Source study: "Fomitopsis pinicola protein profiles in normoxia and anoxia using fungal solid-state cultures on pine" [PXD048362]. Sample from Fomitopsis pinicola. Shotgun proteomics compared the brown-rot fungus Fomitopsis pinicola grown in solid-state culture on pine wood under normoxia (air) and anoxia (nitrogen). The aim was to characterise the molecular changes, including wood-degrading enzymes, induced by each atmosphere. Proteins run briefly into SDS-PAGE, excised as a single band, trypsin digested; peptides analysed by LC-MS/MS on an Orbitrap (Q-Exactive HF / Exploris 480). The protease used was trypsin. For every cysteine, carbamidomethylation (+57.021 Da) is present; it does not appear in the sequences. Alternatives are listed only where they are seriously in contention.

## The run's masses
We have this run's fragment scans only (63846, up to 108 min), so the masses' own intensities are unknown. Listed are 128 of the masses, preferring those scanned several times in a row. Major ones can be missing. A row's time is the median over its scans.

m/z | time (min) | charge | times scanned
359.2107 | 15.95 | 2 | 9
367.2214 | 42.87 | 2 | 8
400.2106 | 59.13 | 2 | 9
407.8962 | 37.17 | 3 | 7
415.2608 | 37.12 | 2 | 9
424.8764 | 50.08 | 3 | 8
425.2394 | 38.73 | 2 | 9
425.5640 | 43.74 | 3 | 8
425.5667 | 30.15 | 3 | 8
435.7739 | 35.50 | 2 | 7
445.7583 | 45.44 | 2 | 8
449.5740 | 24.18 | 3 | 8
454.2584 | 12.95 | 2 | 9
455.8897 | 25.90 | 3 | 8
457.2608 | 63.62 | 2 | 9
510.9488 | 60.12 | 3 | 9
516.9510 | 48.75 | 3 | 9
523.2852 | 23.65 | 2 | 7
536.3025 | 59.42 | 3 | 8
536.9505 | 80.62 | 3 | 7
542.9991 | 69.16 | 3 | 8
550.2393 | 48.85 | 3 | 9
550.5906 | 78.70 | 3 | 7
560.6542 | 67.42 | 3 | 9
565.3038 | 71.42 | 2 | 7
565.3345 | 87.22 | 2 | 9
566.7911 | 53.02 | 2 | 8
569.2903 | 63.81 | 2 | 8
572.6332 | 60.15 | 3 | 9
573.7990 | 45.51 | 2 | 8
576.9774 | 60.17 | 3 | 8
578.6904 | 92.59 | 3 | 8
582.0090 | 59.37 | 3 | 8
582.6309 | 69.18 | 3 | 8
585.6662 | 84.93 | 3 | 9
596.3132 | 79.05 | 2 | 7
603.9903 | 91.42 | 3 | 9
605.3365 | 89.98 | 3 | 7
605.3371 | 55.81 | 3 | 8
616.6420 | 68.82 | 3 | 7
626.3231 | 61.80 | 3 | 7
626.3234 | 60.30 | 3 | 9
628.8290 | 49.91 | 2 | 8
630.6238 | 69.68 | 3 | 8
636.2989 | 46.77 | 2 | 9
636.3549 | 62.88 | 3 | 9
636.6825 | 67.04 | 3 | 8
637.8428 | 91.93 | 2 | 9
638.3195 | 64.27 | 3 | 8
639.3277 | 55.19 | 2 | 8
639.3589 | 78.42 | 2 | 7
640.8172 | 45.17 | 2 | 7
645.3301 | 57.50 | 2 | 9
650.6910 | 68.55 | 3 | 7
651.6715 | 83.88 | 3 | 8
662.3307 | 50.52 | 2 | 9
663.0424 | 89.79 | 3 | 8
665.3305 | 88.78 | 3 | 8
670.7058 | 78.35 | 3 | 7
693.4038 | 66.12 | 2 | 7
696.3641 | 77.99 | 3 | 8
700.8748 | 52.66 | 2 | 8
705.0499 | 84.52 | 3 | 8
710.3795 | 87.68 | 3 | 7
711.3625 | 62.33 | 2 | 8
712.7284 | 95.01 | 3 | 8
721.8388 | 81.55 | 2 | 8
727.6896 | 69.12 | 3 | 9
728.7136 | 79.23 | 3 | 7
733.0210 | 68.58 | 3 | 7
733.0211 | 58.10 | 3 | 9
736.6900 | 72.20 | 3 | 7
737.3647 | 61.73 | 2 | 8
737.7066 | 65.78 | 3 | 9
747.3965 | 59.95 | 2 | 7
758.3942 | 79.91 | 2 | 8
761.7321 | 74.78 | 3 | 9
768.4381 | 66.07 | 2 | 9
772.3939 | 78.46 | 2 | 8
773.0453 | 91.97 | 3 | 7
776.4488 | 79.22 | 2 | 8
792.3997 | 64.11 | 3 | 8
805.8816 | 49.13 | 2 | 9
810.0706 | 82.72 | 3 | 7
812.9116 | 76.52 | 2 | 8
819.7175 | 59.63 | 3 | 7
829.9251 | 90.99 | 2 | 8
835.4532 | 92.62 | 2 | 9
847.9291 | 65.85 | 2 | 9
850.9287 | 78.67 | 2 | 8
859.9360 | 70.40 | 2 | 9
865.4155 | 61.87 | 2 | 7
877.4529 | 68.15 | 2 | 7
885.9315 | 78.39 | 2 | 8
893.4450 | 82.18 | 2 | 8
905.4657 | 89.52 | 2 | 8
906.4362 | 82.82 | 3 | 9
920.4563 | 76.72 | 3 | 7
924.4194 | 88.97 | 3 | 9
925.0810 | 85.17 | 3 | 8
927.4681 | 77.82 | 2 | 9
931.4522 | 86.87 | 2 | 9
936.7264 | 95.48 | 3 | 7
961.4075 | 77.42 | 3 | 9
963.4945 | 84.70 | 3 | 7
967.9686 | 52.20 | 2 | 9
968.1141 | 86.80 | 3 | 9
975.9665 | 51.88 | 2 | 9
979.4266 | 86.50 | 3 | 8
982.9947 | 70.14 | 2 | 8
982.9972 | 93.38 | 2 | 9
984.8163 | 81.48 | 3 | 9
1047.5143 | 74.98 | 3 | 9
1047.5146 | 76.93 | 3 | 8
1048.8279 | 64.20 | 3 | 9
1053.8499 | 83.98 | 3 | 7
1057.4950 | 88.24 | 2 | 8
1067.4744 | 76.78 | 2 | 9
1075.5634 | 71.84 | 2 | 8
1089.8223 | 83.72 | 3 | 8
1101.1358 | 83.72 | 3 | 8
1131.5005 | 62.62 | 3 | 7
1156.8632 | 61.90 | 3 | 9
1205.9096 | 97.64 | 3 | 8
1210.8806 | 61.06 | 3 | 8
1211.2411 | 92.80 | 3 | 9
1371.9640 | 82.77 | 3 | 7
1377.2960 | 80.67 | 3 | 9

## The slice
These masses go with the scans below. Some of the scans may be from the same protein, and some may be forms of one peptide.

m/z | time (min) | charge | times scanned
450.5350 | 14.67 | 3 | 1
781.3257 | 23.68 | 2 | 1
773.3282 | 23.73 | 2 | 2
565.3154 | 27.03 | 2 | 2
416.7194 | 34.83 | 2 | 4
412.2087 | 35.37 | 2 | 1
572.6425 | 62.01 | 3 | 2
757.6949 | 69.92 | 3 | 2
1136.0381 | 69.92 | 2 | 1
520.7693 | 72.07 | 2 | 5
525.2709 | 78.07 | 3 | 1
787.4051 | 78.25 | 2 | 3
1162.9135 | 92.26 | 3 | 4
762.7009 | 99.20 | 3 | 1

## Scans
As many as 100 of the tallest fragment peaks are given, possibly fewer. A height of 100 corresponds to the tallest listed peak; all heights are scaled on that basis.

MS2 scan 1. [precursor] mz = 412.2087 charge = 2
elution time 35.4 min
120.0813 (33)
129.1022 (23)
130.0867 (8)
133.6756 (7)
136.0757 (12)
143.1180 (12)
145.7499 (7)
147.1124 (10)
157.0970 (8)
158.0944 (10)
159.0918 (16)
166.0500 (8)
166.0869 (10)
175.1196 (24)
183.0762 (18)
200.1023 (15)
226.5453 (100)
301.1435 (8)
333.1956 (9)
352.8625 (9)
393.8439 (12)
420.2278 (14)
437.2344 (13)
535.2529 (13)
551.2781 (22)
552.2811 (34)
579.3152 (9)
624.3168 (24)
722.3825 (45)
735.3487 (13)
Fragment ions:
ion	m/z
y(1)	147.1124
y(2)	333.1956
y(3)	420.2278
y(5)	624.3168
b(2)	200.1023
y(1)-H2O	129.1022
y(1)-NH3	130.0867
y(6)-NH3	735.3487
b(2)-NH3	183.0762
immonium F	120.0813
immonium W	159.0918
What it could be:
* AQGFSWK 95%

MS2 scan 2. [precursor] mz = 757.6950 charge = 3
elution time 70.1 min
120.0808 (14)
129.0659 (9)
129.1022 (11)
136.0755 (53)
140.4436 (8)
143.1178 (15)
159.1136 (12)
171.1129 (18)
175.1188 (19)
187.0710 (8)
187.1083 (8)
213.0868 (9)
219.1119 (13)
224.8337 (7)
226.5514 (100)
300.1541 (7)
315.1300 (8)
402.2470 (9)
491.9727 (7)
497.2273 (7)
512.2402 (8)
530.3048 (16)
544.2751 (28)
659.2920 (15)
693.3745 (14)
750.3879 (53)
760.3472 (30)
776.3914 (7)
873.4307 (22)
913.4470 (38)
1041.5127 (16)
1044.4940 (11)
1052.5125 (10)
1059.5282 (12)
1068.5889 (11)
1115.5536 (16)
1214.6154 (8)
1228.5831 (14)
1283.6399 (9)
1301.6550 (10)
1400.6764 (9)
Fragment ions:
ion	m/z
y(1)	175.1188
y(3)	402.2470
y(4)	530.3048
y(5)	693.3745
y(6)	750.3879
y(7)	913.4470
y(8)	1041.5127
b(2)	219.1119
b(11)	1044.4940
LGE internal	300.1541
GEQ internal	315.1300
immonium F	120.0808
immonium Y	136.0755
What it could be:
* FAAGDLGSPDLGEQYGYQQVR 90%
Likely also present: VALDSERWSAVSVITDGPDAGK/3 at m/z 758.39, with b(2) 171.1129, y(6) 544.2751, y(8) 760.3472, y(9) 873.4307, y(11) 1059.5282, b(10) 1115.5536, b(11) 1214.6154, b(12) 1301.6550

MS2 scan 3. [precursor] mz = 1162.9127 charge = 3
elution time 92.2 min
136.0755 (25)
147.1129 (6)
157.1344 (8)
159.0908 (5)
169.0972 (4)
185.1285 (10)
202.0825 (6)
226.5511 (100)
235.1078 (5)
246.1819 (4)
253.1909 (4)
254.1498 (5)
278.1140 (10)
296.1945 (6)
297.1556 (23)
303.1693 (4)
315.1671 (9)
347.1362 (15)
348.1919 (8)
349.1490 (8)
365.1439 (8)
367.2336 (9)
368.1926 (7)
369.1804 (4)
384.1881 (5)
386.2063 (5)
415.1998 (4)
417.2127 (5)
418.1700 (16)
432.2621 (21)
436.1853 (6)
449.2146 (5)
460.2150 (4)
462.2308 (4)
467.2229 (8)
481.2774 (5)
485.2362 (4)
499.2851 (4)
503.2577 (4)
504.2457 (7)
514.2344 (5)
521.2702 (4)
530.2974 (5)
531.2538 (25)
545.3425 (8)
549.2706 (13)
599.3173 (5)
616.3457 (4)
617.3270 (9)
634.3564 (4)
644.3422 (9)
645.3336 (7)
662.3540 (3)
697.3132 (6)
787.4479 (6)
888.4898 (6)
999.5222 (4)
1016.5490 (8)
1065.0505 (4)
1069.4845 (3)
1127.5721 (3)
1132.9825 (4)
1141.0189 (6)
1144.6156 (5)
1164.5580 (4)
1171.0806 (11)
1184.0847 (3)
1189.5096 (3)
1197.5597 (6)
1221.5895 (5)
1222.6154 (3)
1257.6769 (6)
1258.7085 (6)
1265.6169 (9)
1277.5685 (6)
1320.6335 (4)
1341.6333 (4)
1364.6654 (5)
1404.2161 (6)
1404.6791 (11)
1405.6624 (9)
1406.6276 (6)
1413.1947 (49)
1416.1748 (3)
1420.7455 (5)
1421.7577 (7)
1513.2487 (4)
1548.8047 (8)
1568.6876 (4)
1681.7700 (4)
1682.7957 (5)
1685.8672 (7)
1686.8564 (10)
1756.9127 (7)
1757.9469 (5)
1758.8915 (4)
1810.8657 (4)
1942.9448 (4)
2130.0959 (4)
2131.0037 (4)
Fragment ions:
ion	m/z
y(1)	147.1129
y(2)	246.1819
y(3)	432.2621
y(4)	545.3425
y(6)	787.4479
y(7)	888.4898
y(8)	1016.5490
y(9)	1144.6156
y(10)	1257.6769
y(11)	1420.7455
y(12)	1548.8047
y(13)	1685.8672
y(14)	1756.9127
y(16)²⁺	1065.0505
y(18)²⁺	1171.0806
y(19)²⁺	1221.5895
y(22)²⁺	1364.6654
y(23)²⁺	1413.1947
y(25)²⁺	1513.2487
b(2)	185.1285
b(3)	348.1919
b(4)	462.2308
b(5)	549.2706
b(6)	662.3540
y(8)-NH3	999.5222
y(9)-NH3	1127.5721
y(21)-NH3²⁺	1320.6335
y(23)-H2O²⁺	1404.2161
y(23)-NH3²⁺	1404.6791
b(5)-H2O	531.2538
b(6)-H2O	644.3422
b(6)-NH3	645.3336
b(13)-NH3	1341.6333
a(2)	157.1344
a(5)	521.2702
a(6)	634.3564
PA internal	169.0972
NS internal	202.0825
AY internal	235.1078
YN internal	278.1140
PAQ internal	297.1556
NSI internal	315.1671
YNS-H2O internal	347.1362
AYN internal	349.1490
YNS internal	365.1439
PAQS internal	384.1881
AYNS internal	436.1853
PAQST internal	485.2362
immonium Y	136.0755
immonium W	159.0908
y(11) isotope	1421.7577
y(13) isotope	1686.8564
What it could be:
* IAYNSIPAQSTPDWWAHQYLQQTNQIWVK 99%

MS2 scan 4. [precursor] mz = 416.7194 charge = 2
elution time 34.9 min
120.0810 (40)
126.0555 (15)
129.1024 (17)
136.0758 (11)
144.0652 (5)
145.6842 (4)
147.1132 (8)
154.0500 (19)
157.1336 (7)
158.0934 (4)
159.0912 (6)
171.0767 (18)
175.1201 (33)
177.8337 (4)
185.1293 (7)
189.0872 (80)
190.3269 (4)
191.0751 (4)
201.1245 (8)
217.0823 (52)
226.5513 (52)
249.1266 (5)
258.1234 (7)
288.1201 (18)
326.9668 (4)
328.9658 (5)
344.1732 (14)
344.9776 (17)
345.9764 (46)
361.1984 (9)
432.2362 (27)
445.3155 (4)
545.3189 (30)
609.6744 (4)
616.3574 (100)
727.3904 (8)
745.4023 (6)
Fragment ions:
ion	m/z
y(1)	175.1201
y(2)	361.1984
y(3)	432.2362
y(4)	545.3189
y(5)	616.3574
y(6)	745.4023
b(2)	217.0823
b(3)	288.1201
y(1)-NH3	158.0934
y(2)-NH3	344.1732
y(6)-H2O	727.3904
a(2)	189.0872
AL-CO internal	157.1336
AL internal	185.1293
AW internal	258.1234
immonium W	159.0912
What it could be:
* SEALAWR 99%

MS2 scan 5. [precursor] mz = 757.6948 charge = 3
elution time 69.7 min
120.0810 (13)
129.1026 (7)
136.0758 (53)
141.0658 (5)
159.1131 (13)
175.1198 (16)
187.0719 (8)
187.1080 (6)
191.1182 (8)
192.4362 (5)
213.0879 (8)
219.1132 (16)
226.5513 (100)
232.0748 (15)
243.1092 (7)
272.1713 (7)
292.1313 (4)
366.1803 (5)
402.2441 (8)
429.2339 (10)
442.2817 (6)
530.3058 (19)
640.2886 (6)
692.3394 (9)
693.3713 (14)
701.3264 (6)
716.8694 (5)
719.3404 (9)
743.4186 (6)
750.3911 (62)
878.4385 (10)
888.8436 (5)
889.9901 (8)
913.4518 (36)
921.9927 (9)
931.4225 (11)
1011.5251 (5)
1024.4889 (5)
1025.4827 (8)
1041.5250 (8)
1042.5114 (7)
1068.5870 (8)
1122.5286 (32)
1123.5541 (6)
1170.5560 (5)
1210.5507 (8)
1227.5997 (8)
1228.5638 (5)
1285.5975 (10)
The same precursor as scan 2 and at about the same time. Shared peaks include that scan's b(2), y(1), y(3), y(4), y(5), y(6), y(7) and y(8).
Fragment ions:
ion	m/z
y(1)	175.1198
y(3)	402.2441
y(4)	530.3058
y(5)	693.3713
y(6)	750.3911
y(7)	913.4518
y(8)	1041.5250
y(9)	1170.5560
b(2)	219.1132
b(8)	719.3404
b(10)	931.4225
y(8)-NH3	1024.4889
y(10)-NH3	1210.5507
b(8)-H2O	701.3264
a(2)	191.1182
GE internal	187.0719
PD internal	213.0879
QY internal	292.1313
immonium F	120.0810
immonium Y	136.0758
What it could be:
* FAAGDLGSPDLGEQYGYQQVR 99%

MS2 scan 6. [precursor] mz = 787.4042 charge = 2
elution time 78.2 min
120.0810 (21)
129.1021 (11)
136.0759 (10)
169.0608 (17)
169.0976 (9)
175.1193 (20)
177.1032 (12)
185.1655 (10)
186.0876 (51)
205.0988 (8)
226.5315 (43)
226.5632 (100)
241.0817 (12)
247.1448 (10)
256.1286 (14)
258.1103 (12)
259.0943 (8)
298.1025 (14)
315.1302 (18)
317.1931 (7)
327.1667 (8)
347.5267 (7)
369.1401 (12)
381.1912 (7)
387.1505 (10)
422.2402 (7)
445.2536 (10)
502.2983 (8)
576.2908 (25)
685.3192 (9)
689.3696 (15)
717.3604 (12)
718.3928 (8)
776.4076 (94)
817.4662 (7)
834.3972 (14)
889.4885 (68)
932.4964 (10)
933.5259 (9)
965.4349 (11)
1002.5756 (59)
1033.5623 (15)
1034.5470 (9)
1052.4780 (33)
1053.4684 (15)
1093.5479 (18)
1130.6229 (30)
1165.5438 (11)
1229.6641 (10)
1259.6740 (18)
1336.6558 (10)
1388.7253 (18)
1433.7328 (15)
Fragment ions:
ion	m/z
y(1)	175.1193
y(3)	317.1931
y(4)	445.2536
y(5)	576.2908
y(6)	689.3696
y(7)	776.4076
y(8)	889.4885
y(9)	1002.5756
y(10)	1130.6229
y(11)	1259.6740
y(12)	1388.7253
b(2)	186.0876
b(3)	315.1302
b(6)	685.3192
b(2)-NH3	169.0608
b(3)-NH3	298.1025
EE-H2O internal	241.0817
QE internal	258.1103
EE internal	259.0943
QEE-H2O internal	369.1401
QEE internal	387.1505
What it could be:
* GQEEQLISLMQAAR 99%

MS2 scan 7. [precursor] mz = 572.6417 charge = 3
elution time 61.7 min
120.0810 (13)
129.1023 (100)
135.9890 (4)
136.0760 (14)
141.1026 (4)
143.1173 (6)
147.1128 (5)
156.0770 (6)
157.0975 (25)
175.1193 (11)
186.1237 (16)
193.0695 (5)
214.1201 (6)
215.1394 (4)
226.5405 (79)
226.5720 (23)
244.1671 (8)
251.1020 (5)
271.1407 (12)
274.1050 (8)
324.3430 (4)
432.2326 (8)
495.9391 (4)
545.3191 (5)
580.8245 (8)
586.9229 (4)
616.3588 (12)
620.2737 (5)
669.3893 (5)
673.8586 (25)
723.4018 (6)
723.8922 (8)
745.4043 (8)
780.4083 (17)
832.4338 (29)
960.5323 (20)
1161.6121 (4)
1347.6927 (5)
Relative to scan 4, the neutral mass is about 883.48 Da heavier. Shared peaks include that scan's y(1), y(3), y(4), y(5) and y(6).
Fragment ions:
ion	m/z
y(1)	175.1193
y(3)	432.2326
y(4)	545.3191
y(5)	616.3588
y(6)	745.4043
y(7)	832.4338
y(8)	960.5323
y(10)²⁺	580.8245
y(12)²⁺	673.8586
y(13)²⁺	723.4018
y(14)²⁺	780.4083
b(2)	157.0975
b(3)	271.1407
a(2)	129.1023
VN-CO internal	186.1237
VN internal	214.1201
GES internal	274.1050
What it could be:
* GVNVGESLKSEALAWR 98%

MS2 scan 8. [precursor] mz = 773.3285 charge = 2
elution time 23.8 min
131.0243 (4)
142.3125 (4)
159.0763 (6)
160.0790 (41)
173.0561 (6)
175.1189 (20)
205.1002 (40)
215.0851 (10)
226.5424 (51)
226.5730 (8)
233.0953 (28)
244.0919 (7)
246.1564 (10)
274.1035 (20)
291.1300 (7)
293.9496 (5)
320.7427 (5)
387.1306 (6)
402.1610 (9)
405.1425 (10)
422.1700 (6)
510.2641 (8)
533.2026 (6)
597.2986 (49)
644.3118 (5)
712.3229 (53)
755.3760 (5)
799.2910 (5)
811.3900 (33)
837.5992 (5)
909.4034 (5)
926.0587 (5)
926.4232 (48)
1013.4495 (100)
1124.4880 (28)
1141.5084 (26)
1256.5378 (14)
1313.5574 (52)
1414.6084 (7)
Fragment ions:
ion	m/z
y(1)	175.1189
y(2)	246.1564
y(4)	510.2641
y(5)	597.2986
y(6)	712.3229
y(7)	811.3900
y(8)	926.4232
y(9)	1013.4495
y(10)	1141.5084
y(11)	1256.5378
y(12)	1313.5574
y(13)	1414.6084
b(2)	233.0953
b(4)	405.1425
b(5)	533.2026
y(8)-NH3	909.4034
y(10)-NH3	1124.4880
b(2)-H2O	215.0851
b(4)-H2O	387.1306
a(2)	205.1002
TG internal	159.0763
GD internal	173.0561
DQ internal	244.0919
TGD internal	274.1035
TGDQ internal	402.1610
What it could be:
* MTGDQSDVDSTYAR 99%

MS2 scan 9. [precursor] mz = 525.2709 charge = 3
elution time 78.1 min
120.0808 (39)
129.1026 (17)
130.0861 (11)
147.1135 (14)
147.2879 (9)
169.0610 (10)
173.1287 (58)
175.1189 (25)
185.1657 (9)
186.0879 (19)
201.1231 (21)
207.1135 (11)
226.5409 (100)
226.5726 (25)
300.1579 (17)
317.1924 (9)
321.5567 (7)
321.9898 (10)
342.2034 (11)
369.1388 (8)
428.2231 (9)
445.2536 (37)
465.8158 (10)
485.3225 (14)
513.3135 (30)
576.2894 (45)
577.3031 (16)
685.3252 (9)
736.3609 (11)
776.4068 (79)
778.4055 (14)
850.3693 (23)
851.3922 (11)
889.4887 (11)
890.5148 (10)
Same neutral mass as scan 6, at another charge and at about the same time. Recurring here: scan 6's b(2), b(6), y(1), y(3), y(4), y(5), y(7) and y(8).
Fragment ions:
ion	m/z
y(1)	175.1189
y(3)	317.1924
y(4)	445.2536
y(5)	576.2894
y(7)	776.4068
y(8)	889.4887
b(2)	186.0879
b(6)	685.3252
y(4)-NH3	428.2231
b(2)-NH3	169.0610
What it could be:
* GQEEQLISLMQAAR 99%

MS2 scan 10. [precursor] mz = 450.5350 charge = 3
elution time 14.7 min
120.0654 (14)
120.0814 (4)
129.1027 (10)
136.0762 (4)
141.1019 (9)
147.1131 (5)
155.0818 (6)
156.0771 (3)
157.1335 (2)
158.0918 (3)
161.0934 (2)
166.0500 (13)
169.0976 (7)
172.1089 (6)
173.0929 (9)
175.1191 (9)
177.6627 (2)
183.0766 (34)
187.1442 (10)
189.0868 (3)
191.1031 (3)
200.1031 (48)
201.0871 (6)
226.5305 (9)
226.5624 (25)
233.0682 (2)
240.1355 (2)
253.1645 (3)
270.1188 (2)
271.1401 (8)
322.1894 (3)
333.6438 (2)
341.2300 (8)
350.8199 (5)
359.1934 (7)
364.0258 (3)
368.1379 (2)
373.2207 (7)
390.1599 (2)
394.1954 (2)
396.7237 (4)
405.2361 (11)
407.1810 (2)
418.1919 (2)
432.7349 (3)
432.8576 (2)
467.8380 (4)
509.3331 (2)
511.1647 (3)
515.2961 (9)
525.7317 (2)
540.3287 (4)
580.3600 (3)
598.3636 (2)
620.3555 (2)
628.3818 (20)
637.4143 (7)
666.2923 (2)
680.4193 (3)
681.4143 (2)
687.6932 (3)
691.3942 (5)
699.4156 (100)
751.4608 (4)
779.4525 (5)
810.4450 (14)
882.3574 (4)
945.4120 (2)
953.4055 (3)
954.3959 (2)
Fragment ions:
ion	m/z
y(1)	156.0771
y(2)	270.1188
y(3)	407.1810
y(6)²⁺	333.6438
y(8)	882.3574
y(9)	953.4055
y(10)²⁺	525.7317
y(10)³⁺	350.8199
b(2)	201.0871
b(2)-H2O	183.0766
a(2)	173.0929
What it could be:
* EAVPASEAGMHNH 90%

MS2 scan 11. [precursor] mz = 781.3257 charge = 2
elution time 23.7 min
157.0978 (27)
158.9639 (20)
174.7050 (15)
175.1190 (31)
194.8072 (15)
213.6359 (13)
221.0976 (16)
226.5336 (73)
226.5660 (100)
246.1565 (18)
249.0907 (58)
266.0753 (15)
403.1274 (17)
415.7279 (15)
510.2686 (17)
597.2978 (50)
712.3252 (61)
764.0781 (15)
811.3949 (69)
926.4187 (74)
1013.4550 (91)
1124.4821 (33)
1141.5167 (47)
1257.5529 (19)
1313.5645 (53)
Relative to scan 8, this peptide measures about 15.99 Da heavier. Recurring here: scan 8's y(4), y(5), y(6), y(7), y(8), y(9), y(10) and y(12). Moved by the same mass: scan 8's b(2) to 249.0907.
Fragment ions:
ion	m/z
y(1)	175.1190
y(2)	246.1565
y(4)	510.2686
y(5)	597.2978
y(6)	712.3252
y(7)	811.3949
y(8)	926.4187
y(9)	1013.4550
y(10)	1141.5167
y(12)	1313.5645
b(2)	249.0907
y(10)-NH3	1124.4821
b(4)-H2O	403.1274
a(2)	221.0976
What it could be:
* M(+15.99)TGDQSDVDSTYAR 99%

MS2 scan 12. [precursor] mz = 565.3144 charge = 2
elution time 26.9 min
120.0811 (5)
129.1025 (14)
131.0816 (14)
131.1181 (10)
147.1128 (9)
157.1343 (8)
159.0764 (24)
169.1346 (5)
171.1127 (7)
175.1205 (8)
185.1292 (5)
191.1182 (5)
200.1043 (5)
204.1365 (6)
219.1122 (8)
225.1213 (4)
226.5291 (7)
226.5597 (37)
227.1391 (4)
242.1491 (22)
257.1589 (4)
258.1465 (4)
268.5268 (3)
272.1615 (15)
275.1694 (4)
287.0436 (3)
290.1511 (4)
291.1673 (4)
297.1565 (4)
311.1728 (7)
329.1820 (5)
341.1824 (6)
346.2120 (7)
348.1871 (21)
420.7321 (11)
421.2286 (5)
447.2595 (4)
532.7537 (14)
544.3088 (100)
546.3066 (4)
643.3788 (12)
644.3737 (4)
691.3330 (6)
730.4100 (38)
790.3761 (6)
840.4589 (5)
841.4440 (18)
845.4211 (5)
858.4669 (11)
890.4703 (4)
Fragment ions:
ion	m/z
y(1)	147.1128
y(2)	204.1365
y(3)	291.1673
y(4)	348.1871
y(5)	447.2595
y(6)	544.3088
y(7)	643.3788
y(8)	730.4100
y(9)	858.4669
b(2)	159.0764
b(3)	272.1615
y(1)-H2O	129.1025
y(9)-H2O	840.4589
y(9)-NH3	841.4440
y(9)-H2O²⁺	420.7321
y(9)-NH3²⁺	421.2286
a(2)	131.0816
AL-CO internal	157.1343
AL internal	185.1292
LQ internal	242.1491
LQS-H2O internal	311.1728
LQS internal	329.1820
PVGS internal	341.1824
What it could be:
* SALQSVPVGSGK 99%

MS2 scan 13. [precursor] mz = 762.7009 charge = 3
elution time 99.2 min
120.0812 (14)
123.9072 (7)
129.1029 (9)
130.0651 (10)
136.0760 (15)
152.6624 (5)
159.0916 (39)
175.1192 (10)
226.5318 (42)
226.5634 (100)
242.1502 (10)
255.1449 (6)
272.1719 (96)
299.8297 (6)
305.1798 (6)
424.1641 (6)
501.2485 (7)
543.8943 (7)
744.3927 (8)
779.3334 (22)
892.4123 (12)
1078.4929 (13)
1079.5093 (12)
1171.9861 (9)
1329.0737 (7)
Fragment ions:
ion	m/z
y(1)	175.1192
y(2)	272.1719
y(4)	501.2485
y(6)	779.3334
y(7)	892.4123
y(8)	1078.4929
y(2)-NH3	255.1449
LQ internal	242.1502
immonium F	120.0812
immonium Y	136.0760
immonium W	159.0916
What it could be:
* WEEFIYVLQWLYDNDPR 90%

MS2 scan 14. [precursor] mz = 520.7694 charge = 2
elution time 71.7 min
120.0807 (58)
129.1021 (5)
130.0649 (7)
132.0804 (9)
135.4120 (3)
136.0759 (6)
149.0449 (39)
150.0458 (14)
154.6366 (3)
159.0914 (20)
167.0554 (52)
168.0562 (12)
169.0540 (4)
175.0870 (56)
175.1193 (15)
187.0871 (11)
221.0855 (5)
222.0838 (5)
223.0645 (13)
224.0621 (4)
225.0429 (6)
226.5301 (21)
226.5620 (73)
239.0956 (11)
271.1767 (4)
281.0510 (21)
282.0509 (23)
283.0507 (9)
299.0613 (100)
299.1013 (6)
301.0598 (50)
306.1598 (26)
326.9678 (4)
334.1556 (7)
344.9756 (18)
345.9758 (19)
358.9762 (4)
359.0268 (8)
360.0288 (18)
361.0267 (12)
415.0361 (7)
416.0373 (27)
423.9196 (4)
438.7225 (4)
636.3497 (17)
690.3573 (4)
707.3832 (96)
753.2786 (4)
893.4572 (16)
Fragment ions:
ion	m/z
y(1)	175.1193
y(5)	636.3497
y(6)	707.3832
y(7)	893.4572
b(2)	334.1556
y(2)-NH3	271.1767
y(6)-NH3	690.3573
y(7)-NH3²⁺	438.7225
a(2)	306.1598
immonium F	120.0807
immonium W	159.0914
What it could be:
* FWANSFLR 98%

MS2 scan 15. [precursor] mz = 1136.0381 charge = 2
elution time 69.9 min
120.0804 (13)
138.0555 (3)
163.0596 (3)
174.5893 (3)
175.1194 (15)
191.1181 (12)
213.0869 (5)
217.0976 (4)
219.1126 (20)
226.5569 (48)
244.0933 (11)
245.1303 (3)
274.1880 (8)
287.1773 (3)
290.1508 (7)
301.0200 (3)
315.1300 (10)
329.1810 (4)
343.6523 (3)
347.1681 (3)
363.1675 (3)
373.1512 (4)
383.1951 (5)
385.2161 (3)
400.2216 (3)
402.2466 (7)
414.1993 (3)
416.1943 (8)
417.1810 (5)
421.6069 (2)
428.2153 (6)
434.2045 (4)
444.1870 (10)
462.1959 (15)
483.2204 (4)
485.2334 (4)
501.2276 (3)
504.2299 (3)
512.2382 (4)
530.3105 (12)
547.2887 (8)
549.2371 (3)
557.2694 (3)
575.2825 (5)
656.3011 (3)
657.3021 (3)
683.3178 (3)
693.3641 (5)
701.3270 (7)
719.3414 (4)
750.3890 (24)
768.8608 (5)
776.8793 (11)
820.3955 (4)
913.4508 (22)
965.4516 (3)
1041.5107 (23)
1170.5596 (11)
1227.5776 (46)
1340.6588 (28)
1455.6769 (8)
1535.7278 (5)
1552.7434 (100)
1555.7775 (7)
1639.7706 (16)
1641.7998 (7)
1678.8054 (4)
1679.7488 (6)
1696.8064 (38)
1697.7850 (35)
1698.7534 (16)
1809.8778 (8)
The same neutral mass as scan 5, in a different charge state and at about the same time. The peaks in common include scan 5's y(1), y(3), y(4), y(5), y(6), y(7), y(8) and y(9).
Fragment ions:
ion	m/z
y(1)	175.1194
y(2)	274.1880
y(3)	402.2466
y(4)	530.3105
y(5)	693.3641
y(6)	750.3890
y(7)	913.4508
y(8)	1041.5107
y(9)	1170.5596
y(10)	1227.5776
y(11)	1340.6588
y(12)	1455.6769
y(13)	1552.7434
y(13)²⁺	776.8793
y(14)	1639.7706
y(14)²⁺	820.3955
y(15)	1696.8064
y(16)	1809.8778
b(2)	219.1126
b(3)	290.1508
b(4)	347.1681
b(5)	462.1959
b(6)	575.2825
b(8)	719.3414
y(3)-NH3	385.2161
y(13)-NH3	1535.7278
y(15)-NH3	1679.7488
b(5)-H2O	444.1870
b(6)-H2O	557.2694
b(8)-H2O	701.3270
a(2)	191.1181
a(5)	434.2045
a(6)	547.2887
PD internal	213.0869
AGD internal	244.0933
GEQ internal	315.1300
PDLG internal	383.1951
LGEQ internal	428.2153
PDLGE internal	512.2382
immonium F	120.0804
What it could be:
* FAAGDLGSPDLGEQYGYQQVR 99%

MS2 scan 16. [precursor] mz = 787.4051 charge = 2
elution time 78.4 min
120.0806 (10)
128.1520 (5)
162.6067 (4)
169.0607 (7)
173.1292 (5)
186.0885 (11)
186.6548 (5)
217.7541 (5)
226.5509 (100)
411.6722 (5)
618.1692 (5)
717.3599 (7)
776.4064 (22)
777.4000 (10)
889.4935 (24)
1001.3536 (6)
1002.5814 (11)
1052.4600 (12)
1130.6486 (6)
Same precursor as scan 6 and at about the same time. Recurring here: scan 6's b(2), y(7), y(8) and y(9).
Fragment ions:
ion	m/z
y(7)	776.4064
y(8)	889.4935
y(9)	1002.5814
y(10)	1130.6486
b(2)	186.0885
b(2)-NH3	169.0607
What it could be:
* GQEEQLISLMQAAR 90%

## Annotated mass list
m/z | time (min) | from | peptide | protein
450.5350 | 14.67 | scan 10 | EAVPASEAGMHNH | DUF1680-domain-containing protein (S8DJ47)
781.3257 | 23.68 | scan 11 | M(+15.99)TGDQSDVDSTYAR | DUF1680-domain-containing protein (S8DJ47)
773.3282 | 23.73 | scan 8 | MTGDQSDVDSTYAR | DUF1680-domain-containing protein (S8DJ47)
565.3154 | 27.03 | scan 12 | SALQSVPVGSGK | DUF1680-domain-containing protein (S8DJ47)
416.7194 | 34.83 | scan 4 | SEALAWR | DUF1680-domain-containing protein (S8DJ47)
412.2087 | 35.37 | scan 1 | AQGFSWK | DUF1680-domain-containing protein (S8DJ47)
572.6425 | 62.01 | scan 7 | GVNVGESLKSEALAWR | DUF1680-domain-containing protein (S8DJ47)
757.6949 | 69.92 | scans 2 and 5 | FAAGDLGSPDLGEQYGYQQVR | DUF1680-domain-containing protein (S8DJ47)
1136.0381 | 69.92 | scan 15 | FAAGDLGSPDLGEQYGYQQVR | DUF1680-domain-containing protein (S8DJ47)
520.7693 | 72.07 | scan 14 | FWANSFLR | DUF1680-domain-containing protein (S8DJ47)
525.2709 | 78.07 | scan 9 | GQEEQLISLMQAAR | DUF1680-domain-containing protein (S8DJ47)
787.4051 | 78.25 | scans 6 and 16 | GQEEQLISLMQAAR | DUF1680-domain-containing protein (S8DJ47)
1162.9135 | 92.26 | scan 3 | IAYNSIPAQSTPDWWAHQYLQQTNQIWVK | DUF1680-domain-containing protein (S8DJ47)
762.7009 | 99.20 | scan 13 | WEEFIYVLQWLYDNDPR | DUF1680-domain-containing protein (S8DJ47)

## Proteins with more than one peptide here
- Scans 1, 2, 3, 4, 5, 6, 7, 8, 9, 10, 11, 12, 13, 14, 15 and 16: 11 peptides of DUF1680-domain-containing protein (FOMPIDRAFT_1063456, S8DJ47, Fomitopsis schrenkii). These scans cover residues 192-250, 263-305, 366-394, 432-439 and 522-533 of its 704 residues.